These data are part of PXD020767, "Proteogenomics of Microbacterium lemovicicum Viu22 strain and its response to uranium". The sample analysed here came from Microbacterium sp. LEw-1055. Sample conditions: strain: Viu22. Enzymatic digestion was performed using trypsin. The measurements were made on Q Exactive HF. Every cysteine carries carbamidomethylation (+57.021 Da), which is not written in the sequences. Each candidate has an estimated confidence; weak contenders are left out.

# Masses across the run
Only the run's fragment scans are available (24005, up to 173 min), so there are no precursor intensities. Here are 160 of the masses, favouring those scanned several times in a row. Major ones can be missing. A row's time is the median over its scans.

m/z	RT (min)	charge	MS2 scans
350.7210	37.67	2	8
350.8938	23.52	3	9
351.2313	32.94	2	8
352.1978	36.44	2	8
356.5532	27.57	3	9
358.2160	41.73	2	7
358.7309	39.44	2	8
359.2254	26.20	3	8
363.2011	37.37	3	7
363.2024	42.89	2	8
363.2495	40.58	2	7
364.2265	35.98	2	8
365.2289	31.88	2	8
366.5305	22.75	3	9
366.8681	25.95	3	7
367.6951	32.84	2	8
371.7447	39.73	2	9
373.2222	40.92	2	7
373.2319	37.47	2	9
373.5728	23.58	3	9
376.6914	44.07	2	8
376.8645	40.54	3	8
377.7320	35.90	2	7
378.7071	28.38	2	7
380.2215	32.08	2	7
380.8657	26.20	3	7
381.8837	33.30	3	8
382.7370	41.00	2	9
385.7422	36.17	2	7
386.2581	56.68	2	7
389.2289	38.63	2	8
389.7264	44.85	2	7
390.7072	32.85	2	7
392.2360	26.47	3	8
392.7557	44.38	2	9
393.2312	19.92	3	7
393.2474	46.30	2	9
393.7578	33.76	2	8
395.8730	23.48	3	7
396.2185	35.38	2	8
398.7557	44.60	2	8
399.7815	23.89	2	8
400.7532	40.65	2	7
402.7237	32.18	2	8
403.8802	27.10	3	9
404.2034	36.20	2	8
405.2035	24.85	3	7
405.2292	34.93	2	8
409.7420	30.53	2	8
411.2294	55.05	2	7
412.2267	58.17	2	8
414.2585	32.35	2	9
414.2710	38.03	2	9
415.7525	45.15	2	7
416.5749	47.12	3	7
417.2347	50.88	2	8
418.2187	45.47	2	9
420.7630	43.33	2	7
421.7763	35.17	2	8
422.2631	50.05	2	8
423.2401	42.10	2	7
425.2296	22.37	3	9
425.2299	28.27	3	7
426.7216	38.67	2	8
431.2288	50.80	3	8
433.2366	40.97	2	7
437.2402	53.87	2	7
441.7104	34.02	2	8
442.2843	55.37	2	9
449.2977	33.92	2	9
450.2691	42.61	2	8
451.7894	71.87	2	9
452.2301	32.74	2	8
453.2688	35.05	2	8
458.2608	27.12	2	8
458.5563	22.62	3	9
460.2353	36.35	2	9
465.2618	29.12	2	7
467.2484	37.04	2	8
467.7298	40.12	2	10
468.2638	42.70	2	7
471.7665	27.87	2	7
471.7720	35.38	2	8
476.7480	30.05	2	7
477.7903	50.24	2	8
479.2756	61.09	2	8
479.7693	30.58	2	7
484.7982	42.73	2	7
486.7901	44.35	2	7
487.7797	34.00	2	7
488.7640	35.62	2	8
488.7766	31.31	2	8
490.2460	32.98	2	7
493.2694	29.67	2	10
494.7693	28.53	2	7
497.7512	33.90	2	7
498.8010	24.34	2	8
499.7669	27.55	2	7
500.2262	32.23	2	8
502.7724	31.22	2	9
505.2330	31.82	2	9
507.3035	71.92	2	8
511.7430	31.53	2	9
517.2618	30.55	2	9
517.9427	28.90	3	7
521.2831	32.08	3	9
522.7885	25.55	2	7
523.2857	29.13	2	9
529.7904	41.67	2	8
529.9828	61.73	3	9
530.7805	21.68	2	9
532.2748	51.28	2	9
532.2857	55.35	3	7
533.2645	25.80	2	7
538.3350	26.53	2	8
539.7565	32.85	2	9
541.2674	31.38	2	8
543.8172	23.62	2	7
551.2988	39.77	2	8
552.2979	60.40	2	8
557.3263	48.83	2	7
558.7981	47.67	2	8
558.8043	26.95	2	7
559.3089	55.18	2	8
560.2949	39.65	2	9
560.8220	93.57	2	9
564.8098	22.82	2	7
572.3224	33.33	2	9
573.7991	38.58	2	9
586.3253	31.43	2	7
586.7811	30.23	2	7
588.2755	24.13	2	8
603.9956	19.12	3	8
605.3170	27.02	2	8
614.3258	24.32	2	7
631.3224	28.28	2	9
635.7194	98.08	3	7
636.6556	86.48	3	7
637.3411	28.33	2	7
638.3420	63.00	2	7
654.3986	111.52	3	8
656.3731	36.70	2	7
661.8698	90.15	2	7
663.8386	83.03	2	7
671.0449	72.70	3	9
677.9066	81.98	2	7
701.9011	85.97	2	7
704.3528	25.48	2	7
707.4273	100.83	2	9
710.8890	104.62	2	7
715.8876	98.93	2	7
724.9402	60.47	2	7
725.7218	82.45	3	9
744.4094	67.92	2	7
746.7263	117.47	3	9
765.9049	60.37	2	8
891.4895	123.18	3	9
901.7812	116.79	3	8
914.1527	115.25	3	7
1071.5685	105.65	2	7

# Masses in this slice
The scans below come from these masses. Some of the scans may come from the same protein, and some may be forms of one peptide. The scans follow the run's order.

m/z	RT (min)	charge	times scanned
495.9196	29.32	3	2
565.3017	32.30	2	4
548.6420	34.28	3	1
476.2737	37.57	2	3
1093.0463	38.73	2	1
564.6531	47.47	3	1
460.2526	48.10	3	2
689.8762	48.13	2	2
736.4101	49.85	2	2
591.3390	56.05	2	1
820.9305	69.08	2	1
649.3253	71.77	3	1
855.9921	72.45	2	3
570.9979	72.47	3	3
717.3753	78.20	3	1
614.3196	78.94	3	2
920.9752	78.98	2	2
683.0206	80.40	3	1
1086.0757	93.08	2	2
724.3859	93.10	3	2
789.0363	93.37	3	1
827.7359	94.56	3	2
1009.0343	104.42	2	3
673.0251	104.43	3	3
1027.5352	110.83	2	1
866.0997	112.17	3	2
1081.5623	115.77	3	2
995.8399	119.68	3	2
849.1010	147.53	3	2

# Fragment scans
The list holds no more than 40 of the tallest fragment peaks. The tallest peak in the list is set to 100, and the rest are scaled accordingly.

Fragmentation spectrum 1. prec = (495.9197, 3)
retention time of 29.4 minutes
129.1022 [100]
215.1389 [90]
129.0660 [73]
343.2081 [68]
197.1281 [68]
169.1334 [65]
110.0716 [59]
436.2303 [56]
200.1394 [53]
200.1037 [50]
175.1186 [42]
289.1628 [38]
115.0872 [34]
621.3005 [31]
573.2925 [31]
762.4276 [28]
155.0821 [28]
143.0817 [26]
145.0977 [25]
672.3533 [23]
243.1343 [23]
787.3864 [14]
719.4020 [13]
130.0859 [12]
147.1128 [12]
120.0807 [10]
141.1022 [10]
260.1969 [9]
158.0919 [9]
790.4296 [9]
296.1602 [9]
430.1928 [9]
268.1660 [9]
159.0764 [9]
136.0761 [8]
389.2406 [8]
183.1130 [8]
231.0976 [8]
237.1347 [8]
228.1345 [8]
Labelled peaks: 175.1186: y1 +R, 289.1628: y3 +GG, 436.2303: y4 +F, 573.2925: y5 +H, 672.3533: y6 +V, 787.3864: y7 +D, 243.1343: b2 +EL, 158.0919: y1-17, 296.1602: b3-18, 215.1389: a2, 200.1037: AAG internal, 430.1928: GEKD internal, 110.0716: imm(H), 120.0807: imm(F)
ID: ELAAGEKDVHFGGR [confident]

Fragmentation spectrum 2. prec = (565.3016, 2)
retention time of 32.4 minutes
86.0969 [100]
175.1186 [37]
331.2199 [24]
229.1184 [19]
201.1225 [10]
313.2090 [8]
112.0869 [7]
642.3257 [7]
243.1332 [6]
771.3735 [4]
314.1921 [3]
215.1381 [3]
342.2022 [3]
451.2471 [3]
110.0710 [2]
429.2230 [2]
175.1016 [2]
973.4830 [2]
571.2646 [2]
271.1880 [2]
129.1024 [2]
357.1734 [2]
Labelled peaks: 175.1186: y1 +R, 331.2199: y2 +R, 451.2471: y7^2+, 229.1184: b2 +ID, 342.2022: b3 +I, 313.2090: y2-18, 314.1921: y2-17, 429.2230: y3-17, 642.3257: y5-17, 771.3735: y6-17, 201.1225: a2, 215.1381: IE-28 internal, 243.1332: IE internal, 86.0969: imm(L/I), 112.0869: imm(R-17)
ID: IDIENVDRR [confident]

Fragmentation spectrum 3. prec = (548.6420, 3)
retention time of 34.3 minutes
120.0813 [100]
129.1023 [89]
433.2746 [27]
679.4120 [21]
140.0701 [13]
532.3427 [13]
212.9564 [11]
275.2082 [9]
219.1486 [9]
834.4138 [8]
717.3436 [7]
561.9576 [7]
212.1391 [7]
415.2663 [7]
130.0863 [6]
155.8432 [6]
Labelled peaks: 275.2082: y2 +KK, 433.2746: y4 +GT, 532.3427: y5 +V, 679.4120: y6 +F, 129.1023: y1-18, 130.0863: y1-17, 415.2663: y4-18, 834.4138: b9-18, 120.0813: imm(F)
ID: ETVAHGGTVLFVGTKK [fairly confident]

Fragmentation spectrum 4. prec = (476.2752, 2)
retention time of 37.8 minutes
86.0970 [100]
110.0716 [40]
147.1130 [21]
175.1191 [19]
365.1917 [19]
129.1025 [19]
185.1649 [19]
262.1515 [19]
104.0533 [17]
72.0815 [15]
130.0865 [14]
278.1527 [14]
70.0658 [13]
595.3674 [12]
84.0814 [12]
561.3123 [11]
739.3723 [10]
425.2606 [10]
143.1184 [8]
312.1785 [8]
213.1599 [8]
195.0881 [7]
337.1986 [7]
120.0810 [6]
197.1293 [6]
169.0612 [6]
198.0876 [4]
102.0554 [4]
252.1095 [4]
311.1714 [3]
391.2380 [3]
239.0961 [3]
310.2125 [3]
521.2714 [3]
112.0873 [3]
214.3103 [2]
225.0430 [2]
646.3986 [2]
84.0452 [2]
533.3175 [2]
Labelled peaks: 147.1130: y1 +K, 278.1527: y2 +M, 391.2380: y3 +I, 195.0881: b2 +HG, 252.1095: b3 +G, 365.1917: b4 +I, 561.3123: b6 +PV, 129.1025: y1-18, 130.0865: y1-17, 337.1986: a4, 533.3175: a6, 185.1649: VI-28 internal, 197.1293: PV internal, 213.1599: VI internal, 310.2125: IPV internal, 70.0658: imm(P), 72.0815: imm(V), 84.0814: imm(K-17), 86.0970: imm(L/I), 104.0533: imm(M), 110.0716: imm(H)
ID: HGGIPVIMK [confident]

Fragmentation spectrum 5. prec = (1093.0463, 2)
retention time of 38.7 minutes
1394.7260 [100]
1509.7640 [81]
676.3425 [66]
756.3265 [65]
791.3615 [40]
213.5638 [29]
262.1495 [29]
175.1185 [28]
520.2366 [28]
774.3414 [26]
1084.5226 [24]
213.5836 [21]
Labelled peaks: 175.1185: y1 +R, 262.1495: y2 +S, 676.3425: y5 +ERE, 791.3615: y6 +D, 1394.7260: b12, 1509.7640: b13 +D, 774.3414: y6-17, 1084.5226: prec-17^2+
ID: LEENQILVSRPDDERESR [tentative]

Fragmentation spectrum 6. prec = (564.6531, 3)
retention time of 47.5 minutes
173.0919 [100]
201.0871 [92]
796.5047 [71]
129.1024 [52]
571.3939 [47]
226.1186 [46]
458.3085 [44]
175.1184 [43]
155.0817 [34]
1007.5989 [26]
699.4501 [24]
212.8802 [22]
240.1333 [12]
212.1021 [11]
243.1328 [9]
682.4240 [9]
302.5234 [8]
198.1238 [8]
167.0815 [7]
Labelled peaks: 175.1184: y1 +R, 458.3085: y4 +ALV, 571.3939: y5 +I, 699.4501: y6 +Q, 796.5047: y7 +P, 1007.5989: y9 +PN, 201.0871: b2 +AE, 682.4240: y6-17, 173.0919: a2, 198.1238: PQ-28 internal, 212.1021: NP internal, 226.1186: PQ internal, 243.1328: EL internal
ID: AELEKNPNPQIALVR [confident]

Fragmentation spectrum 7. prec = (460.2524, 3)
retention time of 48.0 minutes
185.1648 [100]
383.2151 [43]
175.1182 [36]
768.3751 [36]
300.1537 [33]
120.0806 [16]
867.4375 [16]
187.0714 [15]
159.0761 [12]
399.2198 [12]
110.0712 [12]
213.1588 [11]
Labelled peaks: 175.1182: y1 +R, 383.2151: y3 +AH, 768.3751: y7, 867.4375: y8 +V, 213.1588: b2 +LV, 399.2198: b4 +DA, 185.1648: a2, 159.0761: DA-28 internal, 187.0714: DA internal, 300.1537: DAI internal, 110.0712: imm(H)
ID: LVDAIVAQADAHR [confident]

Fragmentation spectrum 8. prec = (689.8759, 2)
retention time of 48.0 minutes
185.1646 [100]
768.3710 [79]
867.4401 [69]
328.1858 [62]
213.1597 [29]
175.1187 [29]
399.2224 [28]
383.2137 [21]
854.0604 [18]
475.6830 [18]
Same neutral mass as scan 7, at another charge and at about the same time. Recurring here: that scan's b2, b4, y1, y3, y7 and y8.
Labelled peaks: 175.1187: y1 +R, 383.2137: y3 +AH, 768.3710: y7, 867.4401: y8 +V, 213.1597: b2 +LV, 328.1858: b3 +D, 399.2224: b4 +A, 185.1646: a2
ID: LVDAIVAQADAHR [confident]

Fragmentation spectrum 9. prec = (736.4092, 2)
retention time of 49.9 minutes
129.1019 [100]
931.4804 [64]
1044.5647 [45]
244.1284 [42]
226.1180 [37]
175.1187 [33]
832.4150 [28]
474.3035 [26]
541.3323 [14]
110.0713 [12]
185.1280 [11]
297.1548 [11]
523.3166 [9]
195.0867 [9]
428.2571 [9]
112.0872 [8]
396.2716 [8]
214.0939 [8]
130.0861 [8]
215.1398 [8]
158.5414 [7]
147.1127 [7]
Labelled peaks: 175.1187: y1 +R, 474.3035: y4 +LSV, 832.4150: y7 +NED, 931.4804: y8 +V, 1044.5647: y9 +I, 185.1280: b2 +LA, 541.3323: b5 +DKI, 523.3166: b5-18, 244.1284: DK internal, 112.0872: imm(R-17)
ID: LADKIVNEDLSVR [confident]

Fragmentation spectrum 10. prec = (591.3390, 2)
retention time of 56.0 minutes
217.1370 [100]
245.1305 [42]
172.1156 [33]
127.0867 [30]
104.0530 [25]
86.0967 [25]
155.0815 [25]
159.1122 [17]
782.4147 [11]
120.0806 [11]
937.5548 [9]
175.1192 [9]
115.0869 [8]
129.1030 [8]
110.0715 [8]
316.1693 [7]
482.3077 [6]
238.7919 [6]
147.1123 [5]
Labelled peaks: 147.1123: y1 +K, 482.3077: y4 +HVV, 937.5548: y9, 245.1305: b2 +ML, 316.1693: b3 +A, 129.1030: y1-18, 217.1370: a2, 86.0967: imm(L/I), 104.0530: imm(M), 110.0715: imm(H)
ID: MLAAALEHVVK [fairly confident]

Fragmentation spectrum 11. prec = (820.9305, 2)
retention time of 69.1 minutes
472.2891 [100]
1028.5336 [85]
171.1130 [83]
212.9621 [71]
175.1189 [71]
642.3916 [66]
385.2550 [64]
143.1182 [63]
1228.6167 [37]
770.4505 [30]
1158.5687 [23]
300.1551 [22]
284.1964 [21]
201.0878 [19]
Labelled peaks: 175.1189: y1 +R, 385.2550: y3 +PI, 472.2891: y4 +S, 642.3916: y6 +AV, 770.4505: y7 +Q, 1028.5336: y9 +EE, 1228.6167: y11 +AE, 171.1130: b2 +LG, 284.1964: b3 +L, 143.1182: a2, 201.0878: EA internal, 300.1551: GLE internal
ID: LGLEAEEEQAVSPIR [confident]

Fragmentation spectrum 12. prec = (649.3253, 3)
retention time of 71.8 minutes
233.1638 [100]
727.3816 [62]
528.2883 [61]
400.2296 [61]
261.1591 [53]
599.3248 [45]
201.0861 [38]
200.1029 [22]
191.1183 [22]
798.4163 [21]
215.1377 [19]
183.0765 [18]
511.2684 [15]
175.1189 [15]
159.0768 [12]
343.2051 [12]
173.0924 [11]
Labelled peaks: 343.2051: y3 +PRA, 400.2296: y4 +G, 528.2883: y5 +Q, 599.3248: y6 +A, 727.3816: y7 +Q, 798.4163: y8 +A, 261.1591: b2 +FL, 233.1638: a2, 159.0768: AS internal, 173.0924: AE-28 internal, 183.0765: AE-18 internal, 200.1029: AQ internal, 201.0861: AE internal
ID: FLAELEASESAAQAQGPRA [fairly confident]

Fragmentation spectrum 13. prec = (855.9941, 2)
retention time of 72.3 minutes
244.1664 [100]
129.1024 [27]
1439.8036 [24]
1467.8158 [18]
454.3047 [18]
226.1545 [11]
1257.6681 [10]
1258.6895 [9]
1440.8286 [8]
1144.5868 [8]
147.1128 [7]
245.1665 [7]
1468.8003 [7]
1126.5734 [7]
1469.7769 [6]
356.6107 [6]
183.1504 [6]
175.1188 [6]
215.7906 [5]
Labelled peaks: 147.1128: y1 +K, 244.1664: y2 +P, 454.3047: y4 +PI, 1144.5868: b11, 1257.6681: b12 +L, 1467.8158: b14 +PI, 129.1024: y1-18, 226.1545: y2-18, 1126.5734: b11-18
ID: RVESVSQSLASLPIPK [fairly confident]

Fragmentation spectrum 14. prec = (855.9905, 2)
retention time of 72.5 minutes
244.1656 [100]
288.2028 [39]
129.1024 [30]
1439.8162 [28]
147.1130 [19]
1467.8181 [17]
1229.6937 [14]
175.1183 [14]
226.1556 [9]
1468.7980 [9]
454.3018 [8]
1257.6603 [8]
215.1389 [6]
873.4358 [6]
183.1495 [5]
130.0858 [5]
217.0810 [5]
The same precursor as scan 13 and at about the same time. Shared peaks include that scan's b14, y1, y2 and y4.
Labelled peaks: 147.1130: y1 +K, 244.1656: y2 +P, 454.3018: y4 +PI, 873.4358: b8, 1467.8181: b14, 129.1024: y1-18, 130.0858: y1-17, 226.1556: y2-18, 1439.8162: a14, 217.0810: ES internal
ID: RVESVSQSLASLPIPK [fairly confident]

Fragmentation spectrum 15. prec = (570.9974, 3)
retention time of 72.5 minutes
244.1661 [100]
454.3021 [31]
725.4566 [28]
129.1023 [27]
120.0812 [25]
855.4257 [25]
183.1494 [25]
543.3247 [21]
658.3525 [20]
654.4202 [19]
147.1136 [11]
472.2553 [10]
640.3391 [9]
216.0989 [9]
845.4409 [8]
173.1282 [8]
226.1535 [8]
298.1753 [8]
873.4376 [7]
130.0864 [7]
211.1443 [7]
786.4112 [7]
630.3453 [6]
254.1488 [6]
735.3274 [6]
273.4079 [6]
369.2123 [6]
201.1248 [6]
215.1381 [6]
The same neutral mass as scan 13, at another charge and at about the same time. Shared peaks include that scan's y1, y2 and y4.
Labelled peaks: 147.1136: y1 +K, 244.1661: y2 +P, 454.3021: y4 +PI, 654.4202: y6 +SL, 725.4566: y7 +A, 472.2553: b4, 658.3525: b6 +VS, 786.4112: b7 +Q, 873.4376: b8 +S, 129.1023: y1-18, 130.0864: y1-17, 226.1535: y2-18, 120.0812: b2-17^2+, 640.3391: b6-18, 855.4257: b8-18, 173.1282: SL-28 internal, 183.1494: LP-28 internal, 201.1248: SL internal, 211.1443: LP internal, 216.0989: SQ internal, 298.1753: SLP internal, 369.2123: ASLP internal
ID: RVESVSQSLASLPIPK [confident]

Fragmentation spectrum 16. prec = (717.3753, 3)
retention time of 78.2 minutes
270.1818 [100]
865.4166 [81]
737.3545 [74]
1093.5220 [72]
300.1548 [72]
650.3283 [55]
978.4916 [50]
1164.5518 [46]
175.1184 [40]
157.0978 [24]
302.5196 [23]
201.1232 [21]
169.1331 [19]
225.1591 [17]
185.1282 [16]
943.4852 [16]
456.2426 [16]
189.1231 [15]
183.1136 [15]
Labelled peaks: no assignments
ID: not identified
A peptide near this m/z would explain some peaks: GVLADIQSGAFAER, 2+, precursor 717.37. Ions: 157.0978: b2, 175.1184: y1, 270.1818: b3, 456.2426: b5, 650.3283: y6, 737.3545: y7, 865.4166: y8, 1093.5220: y10

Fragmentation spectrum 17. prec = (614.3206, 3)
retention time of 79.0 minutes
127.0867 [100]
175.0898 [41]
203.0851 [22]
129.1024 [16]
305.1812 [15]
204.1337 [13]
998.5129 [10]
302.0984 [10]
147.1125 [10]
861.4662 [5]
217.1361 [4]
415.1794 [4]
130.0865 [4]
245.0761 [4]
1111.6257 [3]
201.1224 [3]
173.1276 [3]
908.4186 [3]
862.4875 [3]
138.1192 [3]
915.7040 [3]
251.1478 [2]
Labelled peaks: 147.1125: y1 +K, 204.1337: y2 +G, 305.1812: y3 +T, 861.4662: y9, 203.0851: b2 +AM, 129.1024: y1-18, 130.0865: y1-17, 175.0898: a2, 173.1276: TV-28 internal, 201.1224: TV internal, 245.0761: DE internal, 251.1478: LH internal, 302.0984: DEG internal, 415.1794: LDEG internal
ID: AMLDEGLLHGDALTVTGK [fairly confident]

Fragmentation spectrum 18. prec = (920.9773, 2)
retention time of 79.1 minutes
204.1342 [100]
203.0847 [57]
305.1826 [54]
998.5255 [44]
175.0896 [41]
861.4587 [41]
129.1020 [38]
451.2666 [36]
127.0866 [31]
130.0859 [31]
Same neutral mass as scan 17, at another charge and at about the same time. The peaks in common include that scan's b2, y2, y3 and y9.
Labelled peaks: 204.1342: y2 +GK, 305.1826: y3 +T, 861.4587: y9, 998.5255: y10 +H, 203.0847: b2 +AM, 129.1020: y1-18, 130.0859: y1-17, 175.0896: a2
ID: AMLDEGLLHGDALTVTGK [fairly confident]

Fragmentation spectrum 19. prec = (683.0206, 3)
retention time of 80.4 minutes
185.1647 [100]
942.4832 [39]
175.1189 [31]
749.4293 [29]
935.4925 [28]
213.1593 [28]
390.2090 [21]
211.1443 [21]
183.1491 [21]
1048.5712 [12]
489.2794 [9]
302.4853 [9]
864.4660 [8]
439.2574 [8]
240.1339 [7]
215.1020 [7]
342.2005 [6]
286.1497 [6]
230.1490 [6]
Labelled peaks: 175.1189: y1 +R, 390.2090: y3 +SQ, 489.2794: y4 +V, 749.4293: y6 +FL, 935.4925: y8 +AD, 1048.5712: y9 +L, 213.1593: b2 +IV, 286.1497: y2-17, 185.1647: a2, 215.1020: VD internal
ID: IVDEGDGGQKLADFLVSQR [fairly confident]

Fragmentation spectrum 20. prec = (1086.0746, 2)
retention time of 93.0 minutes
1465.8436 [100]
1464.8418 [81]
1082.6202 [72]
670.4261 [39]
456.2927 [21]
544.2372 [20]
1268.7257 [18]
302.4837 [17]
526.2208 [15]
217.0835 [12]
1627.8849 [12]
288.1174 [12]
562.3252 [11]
Labelled peaks: 456.2927: y4, 670.4261: y6 +TI, 1082.6202: y10, 1268.7257: y12 +SV, 1464.8418: y14 +PV, 1627.8849: y15 +Y, 217.0835: b2 +TD, 288.1174: b3 +A, 544.2372: b7, 526.2208: b7-18, 1465.8436: y14 13C
ID: TDAAGGAYPVSVPVTDTIPALR [fairly confident]

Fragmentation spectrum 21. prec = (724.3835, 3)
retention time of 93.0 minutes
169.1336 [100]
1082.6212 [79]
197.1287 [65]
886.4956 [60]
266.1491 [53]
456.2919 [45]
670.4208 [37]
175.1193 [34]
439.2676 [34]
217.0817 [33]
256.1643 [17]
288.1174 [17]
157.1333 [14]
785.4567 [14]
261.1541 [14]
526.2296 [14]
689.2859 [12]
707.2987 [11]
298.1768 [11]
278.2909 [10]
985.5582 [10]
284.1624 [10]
The same neutral mass as scan 20, in a different charge state and at about the same time. The peaks in common include scan 20's b2, b3, y4, y6 and y10.
Labelled peaks: 175.1193: y1 +R, 456.2919: y4 +PAL, 670.4208: y6 +TI, 785.4567: y7 +D, 886.4956: y8 +T, 985.5582: y9 +V, 1082.6212: y10 +P, 217.0817: b2 +TD, 288.1174: b3 +A, 707.2987: b8, 439.2676: y4-17, 526.2296: b7-18, 689.2859: b8-18, 169.1336: PV-28 internal, 197.1287: PV internal, 266.1491: PVS-18 internal, 284.1624: PVS internal, 298.1768: PVT internal
ID: TDAAGGAYPVSVPVTDTIPALR [fairly confident]

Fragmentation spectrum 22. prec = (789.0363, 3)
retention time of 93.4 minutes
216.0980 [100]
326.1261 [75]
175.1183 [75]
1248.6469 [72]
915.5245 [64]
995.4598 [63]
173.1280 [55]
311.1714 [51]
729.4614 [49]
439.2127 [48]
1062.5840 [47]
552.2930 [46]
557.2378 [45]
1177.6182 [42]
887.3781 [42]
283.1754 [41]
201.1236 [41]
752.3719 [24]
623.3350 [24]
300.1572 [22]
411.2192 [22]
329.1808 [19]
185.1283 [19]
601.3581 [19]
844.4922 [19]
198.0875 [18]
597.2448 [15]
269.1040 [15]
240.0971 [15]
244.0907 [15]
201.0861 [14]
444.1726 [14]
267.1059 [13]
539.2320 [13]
Labelled peaks: 557.2378: y6, 887.3781: y9 +AQM, 326.1261: b3 +MGH, 439.2127: b4 +I, 552.2930: b5 +I, 623.3350: b6 +A, 752.3719: b7 +E, 995.4598: b9 +QD, 216.0980: y3-18, 411.2192: a4, 300.1572: DLA internal, 444.1726: AEQD internal
ID: MGHIIAEQDLADAIAQMHEGAGS [fairly confident]
Looks chimeric with: GASIADFADKLEALR, 2+, precursor 788.92. Ions: 175.1183: y1, 329.1808: b4, 729.4614: y6, 844.4922: y7, 915.5245: y8, 1177.6182: y10

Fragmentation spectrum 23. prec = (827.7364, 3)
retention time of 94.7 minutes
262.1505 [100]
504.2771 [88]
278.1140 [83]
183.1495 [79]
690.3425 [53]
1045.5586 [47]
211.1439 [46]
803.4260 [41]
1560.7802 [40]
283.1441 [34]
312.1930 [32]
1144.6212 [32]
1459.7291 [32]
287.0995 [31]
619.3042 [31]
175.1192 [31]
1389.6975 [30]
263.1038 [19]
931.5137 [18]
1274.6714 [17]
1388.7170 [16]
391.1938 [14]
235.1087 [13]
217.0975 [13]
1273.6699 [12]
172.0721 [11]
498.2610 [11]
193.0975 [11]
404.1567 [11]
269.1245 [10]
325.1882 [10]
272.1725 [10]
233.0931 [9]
Labelled peaks: 175.1192: y1 +R, 262.1505: y2 +S, 391.1938: y3 +E, 504.2771: y4 +L, 619.3042: y5 +D, 690.3425: y6 +A, 803.4260: y7 +L, 931.5137: y8 +K, 1045.5586: y9 +N, 1144.6212: y10 +V, 1273.6699: y11 +E, 1388.7170: y12 +D, 1459.7291: y13 +A, 1560.7802: y14 +T, 278.1140: b3 +GGY, 172.0721: GN internal, 183.1495: PL-28 internal, 211.1439: PL internal, 235.1087: FD-28 internal, 263.1038: FD internal, 269.1245: GNP internal, 287.0995: DGN internal, 312.1930: PLT internal, 325.1882: NPL internal, 1274.6714: y11 13C
ID: GGYFDGNPLTADEVNKLADLESR [confident]

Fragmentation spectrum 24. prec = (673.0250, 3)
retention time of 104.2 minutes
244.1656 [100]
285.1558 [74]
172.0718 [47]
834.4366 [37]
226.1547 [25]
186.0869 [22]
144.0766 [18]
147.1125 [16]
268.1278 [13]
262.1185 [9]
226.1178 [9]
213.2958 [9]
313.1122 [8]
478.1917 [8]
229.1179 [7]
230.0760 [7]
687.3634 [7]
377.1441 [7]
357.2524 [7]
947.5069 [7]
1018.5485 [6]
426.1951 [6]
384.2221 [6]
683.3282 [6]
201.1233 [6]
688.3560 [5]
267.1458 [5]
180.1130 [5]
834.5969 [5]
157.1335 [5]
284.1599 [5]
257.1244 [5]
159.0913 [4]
Labelled peaks: 147.1125: y1 +K, 244.1656: y2 +P, 357.2524: y3 +L, 687.3634: y6 +NDT, 834.4366: y7 +F, 947.5069: y8 +I, 1018.5485: y9 +A, 172.0718: b2 +NG, 285.1558: b3 +L, 384.2221: b4 +V, 226.1547: y2-18, 267.1458: b3-18, 268.1278: b3-17, 683.3282: b7-18, 144.0766: a2, 186.0869: GQ internal, 201.1233: SL internal, 229.1179: VE internal, 230.0760: ND internal, 257.1244: GQA internal, 262.1185: FN internal, 377.1441: FND internal, 478.1917: FNDT internal
ID: NGLVETSLGQAIFNDTLPK [confident]

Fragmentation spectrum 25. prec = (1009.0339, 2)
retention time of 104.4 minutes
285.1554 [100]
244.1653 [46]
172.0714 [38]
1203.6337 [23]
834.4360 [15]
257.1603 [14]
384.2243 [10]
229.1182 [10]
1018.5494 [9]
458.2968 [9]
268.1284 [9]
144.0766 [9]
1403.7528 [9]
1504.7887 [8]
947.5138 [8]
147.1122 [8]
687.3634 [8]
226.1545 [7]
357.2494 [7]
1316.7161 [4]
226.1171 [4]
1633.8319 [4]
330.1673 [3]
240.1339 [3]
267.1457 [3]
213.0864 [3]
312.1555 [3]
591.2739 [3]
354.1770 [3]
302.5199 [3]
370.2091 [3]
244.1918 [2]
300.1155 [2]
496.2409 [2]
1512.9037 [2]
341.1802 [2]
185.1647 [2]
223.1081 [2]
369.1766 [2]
The same neutral mass as scan 24, at another charge and at about the same time. The peaks in common include scan 24's b4, y1, y2, y3, y6, y7, y8 and y9.
Labelled peaks: 147.1122: y1 +K, 244.1653: y2 +P, 357.2494: y3 +L, 458.2968: y4 +T, 687.3634: y6 +ND, 834.4360: y7 +F, 947.5138: y8 +I, 1018.5494: y9 +A, 1203.6337: y11 +GQ, 1316.7161: y12 +L, 1403.7528: y13 +S, 1504.7887: y14 +T, 1633.8319: y15 +E, 172.0714: b2 +NG, 285.1554: b3 +L, 384.2243: b4 +V, 226.1545: y2-18, 267.1457: b3-18, 268.1284: b3-17, 496.2409: b5-17, 144.0766: a2, 257.1603: a3, 229.1182: VE internal, 312.1555: VET-18 internal, 330.1673: VET internal, 370.2091: LGQA internal
ID: NGLVETSLGQAIFNDTLPK [confident]

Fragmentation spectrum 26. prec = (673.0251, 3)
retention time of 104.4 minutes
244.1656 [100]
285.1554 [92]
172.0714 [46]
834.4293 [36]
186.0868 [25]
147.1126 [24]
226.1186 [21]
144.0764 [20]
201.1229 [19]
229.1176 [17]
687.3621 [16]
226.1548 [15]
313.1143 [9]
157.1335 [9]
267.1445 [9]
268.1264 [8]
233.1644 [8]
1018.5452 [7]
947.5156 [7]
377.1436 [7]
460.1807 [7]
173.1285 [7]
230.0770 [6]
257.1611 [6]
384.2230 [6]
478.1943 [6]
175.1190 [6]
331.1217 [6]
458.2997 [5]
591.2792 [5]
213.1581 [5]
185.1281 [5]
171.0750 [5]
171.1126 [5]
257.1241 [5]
The same neutral mass as scan 25, in a different charge state and at about the same time. Shared peaks include that scan's b4, y1, y2, y4, y6, y7, y8 and y9.
Labelled peaks: 147.1126: y1 +K, 244.1656: y2 +P, 458.2997: y4 +TL, 687.3621: y6 +ND, 834.4293: y7 +F, 947.5156: y8 +I, 1018.5452: y9 +A, 172.0714: b2 +NG, 285.1554: b3 +L, 384.2230: b4 +V, 226.1548: y2-18, 267.1445: b3-18, 268.1264: b3-17, 144.0764: a2, 257.1611: a3, 157.1335: AI-28 internal, 171.1126: GL internal, 173.1285: SL-28 internal, 185.1281: AI internal, 186.0868: GQ internal, 201.1229: SL internal, 213.1581: LV internal, 229.1176: VE internal, 230.0770: ND internal, 257.1241: GQA internal, 313.1143: NDT-18 internal, 331.1217: NDT internal, 377.1436: FND internal, 478.1943: FNDT internal
ID: NGLVETSLGQAIFNDTLPK [confident]

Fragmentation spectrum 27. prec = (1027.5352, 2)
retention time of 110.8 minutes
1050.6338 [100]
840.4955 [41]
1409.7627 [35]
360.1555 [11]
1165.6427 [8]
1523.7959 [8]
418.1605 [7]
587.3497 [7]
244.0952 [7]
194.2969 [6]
Labelled peaks: 587.3497: y5, 840.4955: y8 +PGV, 1050.6338: y10 +PL, 1165.6427: y11 +D, 1409.7627: y13 +PF, 1523.7959: y14 +N, 360.1555: PFD internal
ID: LSSNENPFDPLPGVVEALR [fairly confident]

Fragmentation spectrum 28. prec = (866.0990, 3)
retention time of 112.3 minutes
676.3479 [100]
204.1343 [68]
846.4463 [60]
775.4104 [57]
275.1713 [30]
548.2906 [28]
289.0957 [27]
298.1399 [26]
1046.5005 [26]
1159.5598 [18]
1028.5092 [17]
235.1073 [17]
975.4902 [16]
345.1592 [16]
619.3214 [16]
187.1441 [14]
Labelled peaks: 204.1343: y2 +GK, 275.1713: y3 +A, 548.2906: y5 +CL, 619.3214: y6 +A, 676.3479: y7 +G, 775.4104: y8 +V, 846.4463: y9 +A, 975.4902: y10 +E, 1046.5005: b10, 298.1399: b3-18, 235.1073: SF internal, 289.0957: GAC internal, 345.1592: ACL internal
ID: LSDGTEKDVTIIDSFEAVGACLAGK [fairly confident]

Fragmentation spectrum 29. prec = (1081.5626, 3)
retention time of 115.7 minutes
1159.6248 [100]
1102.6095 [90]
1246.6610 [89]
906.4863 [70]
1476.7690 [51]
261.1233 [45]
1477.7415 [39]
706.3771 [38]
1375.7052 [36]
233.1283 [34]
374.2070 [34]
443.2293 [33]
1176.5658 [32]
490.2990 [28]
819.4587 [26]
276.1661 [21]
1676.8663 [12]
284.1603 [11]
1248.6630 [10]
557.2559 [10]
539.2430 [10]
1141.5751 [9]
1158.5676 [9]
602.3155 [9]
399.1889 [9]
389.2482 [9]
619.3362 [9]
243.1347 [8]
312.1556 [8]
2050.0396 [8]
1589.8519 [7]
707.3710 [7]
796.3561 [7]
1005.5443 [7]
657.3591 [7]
Labelled peaks: no assignments
ID: no reliable match

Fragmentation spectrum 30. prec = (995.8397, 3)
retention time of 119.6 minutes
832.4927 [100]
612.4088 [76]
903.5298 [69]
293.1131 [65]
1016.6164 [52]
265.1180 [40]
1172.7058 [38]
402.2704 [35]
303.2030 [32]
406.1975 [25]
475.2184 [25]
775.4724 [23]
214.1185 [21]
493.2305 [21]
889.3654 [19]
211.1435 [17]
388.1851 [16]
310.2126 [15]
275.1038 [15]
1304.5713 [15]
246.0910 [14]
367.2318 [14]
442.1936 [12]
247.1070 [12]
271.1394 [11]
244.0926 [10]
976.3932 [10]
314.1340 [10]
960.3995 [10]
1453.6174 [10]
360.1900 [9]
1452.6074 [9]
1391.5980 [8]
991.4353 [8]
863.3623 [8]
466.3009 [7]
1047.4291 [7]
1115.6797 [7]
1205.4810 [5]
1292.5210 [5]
Labelled peaks: no assignments
ID: no reliable match

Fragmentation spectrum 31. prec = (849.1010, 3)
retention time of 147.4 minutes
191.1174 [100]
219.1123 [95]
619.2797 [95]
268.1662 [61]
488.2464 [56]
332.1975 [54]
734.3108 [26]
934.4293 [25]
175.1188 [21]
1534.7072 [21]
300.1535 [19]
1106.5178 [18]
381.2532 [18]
Labelled peaks: 175.1188: y1 +R, 488.2464: y4 +PSE, 619.2797: y5 +M, 734.3108: y6 +D, 934.4293: y8 +SL, 1106.5178: y10 +TA, 1534.7072: y14, 219.1123: b2 +AF, 332.1975: b3 +L, 191.1174: a2, 268.1662: PAV internal, 300.1535: LAD internal
ID: AFLADPAVLILDEATASLDMPSER [fairly confident]

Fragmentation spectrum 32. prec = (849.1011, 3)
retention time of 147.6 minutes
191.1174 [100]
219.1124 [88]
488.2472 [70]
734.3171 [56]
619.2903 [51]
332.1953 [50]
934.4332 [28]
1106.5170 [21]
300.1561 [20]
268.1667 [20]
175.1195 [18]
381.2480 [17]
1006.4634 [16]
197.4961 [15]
Same precursor as scan 31 and at about the same time. Shared peaks include that scan's b2, b3, y1, y4, y5, y6, y8 and y10.
Labelled peaks: 175.1195: y1 +R, 488.2472: y4 +PSE, 619.2903: y5 +M, 734.3171: y6 +D, 934.4332: y8 +SL, 1106.5170: y10 +TA, 219.1124: b2 +AF, 332.1953: b3 +L, 191.1174: a2, 268.1667: PAV internal, 300.1561: LAD internal, 381.2480: PAVL internal
ID: AFLADPAVLILDEATASLDMPSER [fairly confident]

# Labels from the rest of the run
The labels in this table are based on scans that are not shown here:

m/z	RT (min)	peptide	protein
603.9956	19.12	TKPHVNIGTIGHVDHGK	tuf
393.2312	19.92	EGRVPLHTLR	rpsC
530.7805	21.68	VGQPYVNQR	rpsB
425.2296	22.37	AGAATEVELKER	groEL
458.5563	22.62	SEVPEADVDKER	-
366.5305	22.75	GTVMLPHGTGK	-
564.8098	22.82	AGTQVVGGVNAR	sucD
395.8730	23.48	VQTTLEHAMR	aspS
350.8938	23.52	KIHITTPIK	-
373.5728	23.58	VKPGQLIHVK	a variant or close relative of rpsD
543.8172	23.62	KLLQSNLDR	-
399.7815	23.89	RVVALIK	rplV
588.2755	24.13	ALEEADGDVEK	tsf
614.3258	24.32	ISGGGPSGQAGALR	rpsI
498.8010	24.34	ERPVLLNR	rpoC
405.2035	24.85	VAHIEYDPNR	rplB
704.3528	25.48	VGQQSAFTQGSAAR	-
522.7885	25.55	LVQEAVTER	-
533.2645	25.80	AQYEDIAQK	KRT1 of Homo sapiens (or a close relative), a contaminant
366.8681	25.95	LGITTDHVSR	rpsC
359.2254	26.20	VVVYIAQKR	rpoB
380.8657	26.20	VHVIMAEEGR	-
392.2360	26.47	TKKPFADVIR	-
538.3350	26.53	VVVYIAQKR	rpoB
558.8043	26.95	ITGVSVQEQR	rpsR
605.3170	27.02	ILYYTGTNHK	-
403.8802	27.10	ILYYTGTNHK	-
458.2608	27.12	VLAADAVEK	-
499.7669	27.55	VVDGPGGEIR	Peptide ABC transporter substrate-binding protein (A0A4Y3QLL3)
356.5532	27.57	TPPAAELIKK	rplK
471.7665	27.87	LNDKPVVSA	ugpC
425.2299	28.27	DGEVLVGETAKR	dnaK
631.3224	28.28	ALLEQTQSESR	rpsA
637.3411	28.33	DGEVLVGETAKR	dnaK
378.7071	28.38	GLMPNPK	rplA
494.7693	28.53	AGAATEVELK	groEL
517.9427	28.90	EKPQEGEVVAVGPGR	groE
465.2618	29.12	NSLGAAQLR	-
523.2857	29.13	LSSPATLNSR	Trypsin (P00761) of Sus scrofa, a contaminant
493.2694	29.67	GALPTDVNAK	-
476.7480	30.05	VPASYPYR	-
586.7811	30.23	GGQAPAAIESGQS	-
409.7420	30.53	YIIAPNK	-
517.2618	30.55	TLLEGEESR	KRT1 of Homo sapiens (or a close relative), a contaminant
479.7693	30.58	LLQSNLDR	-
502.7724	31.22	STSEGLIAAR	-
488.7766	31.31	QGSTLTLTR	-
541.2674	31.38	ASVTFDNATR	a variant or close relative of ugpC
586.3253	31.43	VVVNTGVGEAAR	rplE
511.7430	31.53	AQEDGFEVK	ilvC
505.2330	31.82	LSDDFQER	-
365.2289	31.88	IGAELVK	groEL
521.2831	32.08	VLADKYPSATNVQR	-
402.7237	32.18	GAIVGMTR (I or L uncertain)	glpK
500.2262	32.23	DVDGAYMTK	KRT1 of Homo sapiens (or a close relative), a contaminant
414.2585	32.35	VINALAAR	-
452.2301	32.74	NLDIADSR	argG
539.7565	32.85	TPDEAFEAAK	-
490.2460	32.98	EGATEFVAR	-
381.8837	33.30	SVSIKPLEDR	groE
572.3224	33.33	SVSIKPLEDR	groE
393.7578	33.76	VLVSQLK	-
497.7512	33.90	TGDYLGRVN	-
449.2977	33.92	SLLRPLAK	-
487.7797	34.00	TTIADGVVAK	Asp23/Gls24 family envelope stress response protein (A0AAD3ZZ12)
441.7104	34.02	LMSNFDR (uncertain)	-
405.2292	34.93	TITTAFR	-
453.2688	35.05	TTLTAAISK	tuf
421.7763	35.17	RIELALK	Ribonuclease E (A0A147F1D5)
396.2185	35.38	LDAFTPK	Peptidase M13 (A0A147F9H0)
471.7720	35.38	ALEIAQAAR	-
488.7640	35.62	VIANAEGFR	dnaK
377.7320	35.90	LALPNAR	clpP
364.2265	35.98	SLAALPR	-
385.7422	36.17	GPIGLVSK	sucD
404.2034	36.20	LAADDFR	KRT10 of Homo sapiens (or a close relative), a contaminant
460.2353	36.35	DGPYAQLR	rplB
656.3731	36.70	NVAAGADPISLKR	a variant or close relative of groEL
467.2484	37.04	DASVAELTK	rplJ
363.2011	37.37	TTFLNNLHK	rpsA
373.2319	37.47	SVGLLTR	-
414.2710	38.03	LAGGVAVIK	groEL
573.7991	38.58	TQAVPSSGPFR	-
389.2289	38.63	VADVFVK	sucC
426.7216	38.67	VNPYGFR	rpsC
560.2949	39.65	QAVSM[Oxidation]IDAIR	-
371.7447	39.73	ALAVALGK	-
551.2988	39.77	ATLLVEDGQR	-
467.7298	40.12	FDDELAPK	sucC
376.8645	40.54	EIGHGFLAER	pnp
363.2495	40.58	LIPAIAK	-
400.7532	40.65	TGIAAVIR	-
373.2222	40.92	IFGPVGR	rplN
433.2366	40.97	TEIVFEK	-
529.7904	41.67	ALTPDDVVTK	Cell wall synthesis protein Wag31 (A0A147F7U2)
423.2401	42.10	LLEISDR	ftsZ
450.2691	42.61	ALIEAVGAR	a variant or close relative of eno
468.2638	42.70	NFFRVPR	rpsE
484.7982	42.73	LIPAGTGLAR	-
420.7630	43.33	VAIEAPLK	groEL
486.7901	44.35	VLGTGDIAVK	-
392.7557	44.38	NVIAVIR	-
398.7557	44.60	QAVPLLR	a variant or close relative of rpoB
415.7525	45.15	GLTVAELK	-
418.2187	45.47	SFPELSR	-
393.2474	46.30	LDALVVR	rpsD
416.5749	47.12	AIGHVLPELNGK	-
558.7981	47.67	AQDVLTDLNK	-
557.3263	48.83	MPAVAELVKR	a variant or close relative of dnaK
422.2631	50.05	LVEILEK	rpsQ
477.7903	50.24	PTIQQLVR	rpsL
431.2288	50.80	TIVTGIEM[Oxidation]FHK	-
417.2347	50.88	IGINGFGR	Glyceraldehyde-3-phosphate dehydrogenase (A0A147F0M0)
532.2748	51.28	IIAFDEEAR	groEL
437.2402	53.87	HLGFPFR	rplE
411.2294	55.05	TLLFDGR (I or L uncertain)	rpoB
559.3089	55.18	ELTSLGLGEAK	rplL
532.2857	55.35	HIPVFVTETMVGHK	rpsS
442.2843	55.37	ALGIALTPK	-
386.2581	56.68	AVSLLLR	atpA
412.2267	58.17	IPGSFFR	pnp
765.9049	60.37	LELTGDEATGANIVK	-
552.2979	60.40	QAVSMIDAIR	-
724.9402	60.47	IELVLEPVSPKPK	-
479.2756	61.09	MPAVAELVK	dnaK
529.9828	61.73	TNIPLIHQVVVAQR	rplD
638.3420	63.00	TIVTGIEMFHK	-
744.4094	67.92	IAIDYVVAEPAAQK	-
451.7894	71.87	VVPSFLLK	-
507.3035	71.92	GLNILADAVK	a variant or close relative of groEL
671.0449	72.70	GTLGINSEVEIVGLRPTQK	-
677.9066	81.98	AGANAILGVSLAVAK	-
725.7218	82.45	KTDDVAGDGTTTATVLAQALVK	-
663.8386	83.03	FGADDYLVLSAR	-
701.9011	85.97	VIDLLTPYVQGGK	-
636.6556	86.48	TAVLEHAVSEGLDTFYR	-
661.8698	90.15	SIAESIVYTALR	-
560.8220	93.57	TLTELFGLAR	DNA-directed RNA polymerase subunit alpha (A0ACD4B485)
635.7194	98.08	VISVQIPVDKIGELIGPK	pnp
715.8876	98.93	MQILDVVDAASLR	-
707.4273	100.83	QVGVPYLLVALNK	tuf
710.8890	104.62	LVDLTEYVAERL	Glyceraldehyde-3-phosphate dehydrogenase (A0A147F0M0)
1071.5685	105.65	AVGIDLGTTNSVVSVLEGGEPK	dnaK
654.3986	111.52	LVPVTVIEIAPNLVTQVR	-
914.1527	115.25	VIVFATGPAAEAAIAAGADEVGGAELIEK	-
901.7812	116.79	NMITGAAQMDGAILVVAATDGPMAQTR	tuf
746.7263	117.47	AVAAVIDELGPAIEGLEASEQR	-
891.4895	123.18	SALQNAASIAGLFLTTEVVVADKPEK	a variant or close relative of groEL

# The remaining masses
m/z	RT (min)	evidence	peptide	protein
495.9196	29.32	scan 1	ELAAGEKDVHFGGR	-
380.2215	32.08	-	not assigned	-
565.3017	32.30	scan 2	IDIENVDRR	-
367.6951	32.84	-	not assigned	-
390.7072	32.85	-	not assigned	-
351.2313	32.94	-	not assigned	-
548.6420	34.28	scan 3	ETVAHGGTVLFVGTKK	-
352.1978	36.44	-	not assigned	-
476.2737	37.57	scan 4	HGGIPVIMK	ilvD
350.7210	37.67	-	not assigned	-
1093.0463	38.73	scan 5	LEENQILVSRPDDERESR (uncertain)	-
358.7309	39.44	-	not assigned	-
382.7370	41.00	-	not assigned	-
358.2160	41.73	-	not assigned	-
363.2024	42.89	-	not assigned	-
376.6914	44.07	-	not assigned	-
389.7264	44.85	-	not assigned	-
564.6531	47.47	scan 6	AELEKNPNPQIALVR	-
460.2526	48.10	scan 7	LVDAIVAQADAHR	-
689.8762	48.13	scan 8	LVDAIVAQADAHR	-
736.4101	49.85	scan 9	LADKIVNEDLSVR	Chromosome partitioning protein ParB (A0A147F991)
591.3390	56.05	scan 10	MLAAALEHVVK	-
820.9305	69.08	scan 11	LGLEAEEEQAVSPIR	-
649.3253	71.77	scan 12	FLAELEASESAAQAQGPRA	-
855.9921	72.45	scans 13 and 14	RVESVSQSLASLPIPK	-
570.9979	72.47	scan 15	RVESVSQSLASLPIPK	-
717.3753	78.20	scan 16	not assigned	-
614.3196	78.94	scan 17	AMLDEGLLHGDALTVTGK	ilvD
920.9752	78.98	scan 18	AMLDEGLLHGDALTVTGK	ilvD
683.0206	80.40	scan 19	IVDEGDGGQKLADFLVSQR	-
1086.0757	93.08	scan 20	TDAAGGAYPVSVPVTDTIPALR	-
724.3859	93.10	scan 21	TDAAGGAYPVSVPVTDTIPALR	-
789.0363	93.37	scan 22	MGHIIAEQDLADAIAQMHEGAGS	-
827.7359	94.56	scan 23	GGYFDGNPLTADEVNKLADLESR	-
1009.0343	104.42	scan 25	NGLVETSLGQAIFNDTLPK	-
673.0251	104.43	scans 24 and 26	NGLVETSLGQAIFNDTLPK	-
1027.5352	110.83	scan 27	LSSNENPFDPLPGVVEALR	-
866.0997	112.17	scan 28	LSDGTEKDVTIIDSFEAVGACLAGK	ilvD
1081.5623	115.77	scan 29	not assigned	-
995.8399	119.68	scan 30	not assigned	-
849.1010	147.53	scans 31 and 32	AFLADPAVLILDEATASLDMPSER	-

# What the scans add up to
- Scans 4, 17, 18 and 28: 3 peptides of Dihydroxy-acid dehydratase (ilvD, A0A147F790, Microbacterium testaceum). These scans cover residues 167-191 and 337-363 of its 572 residues.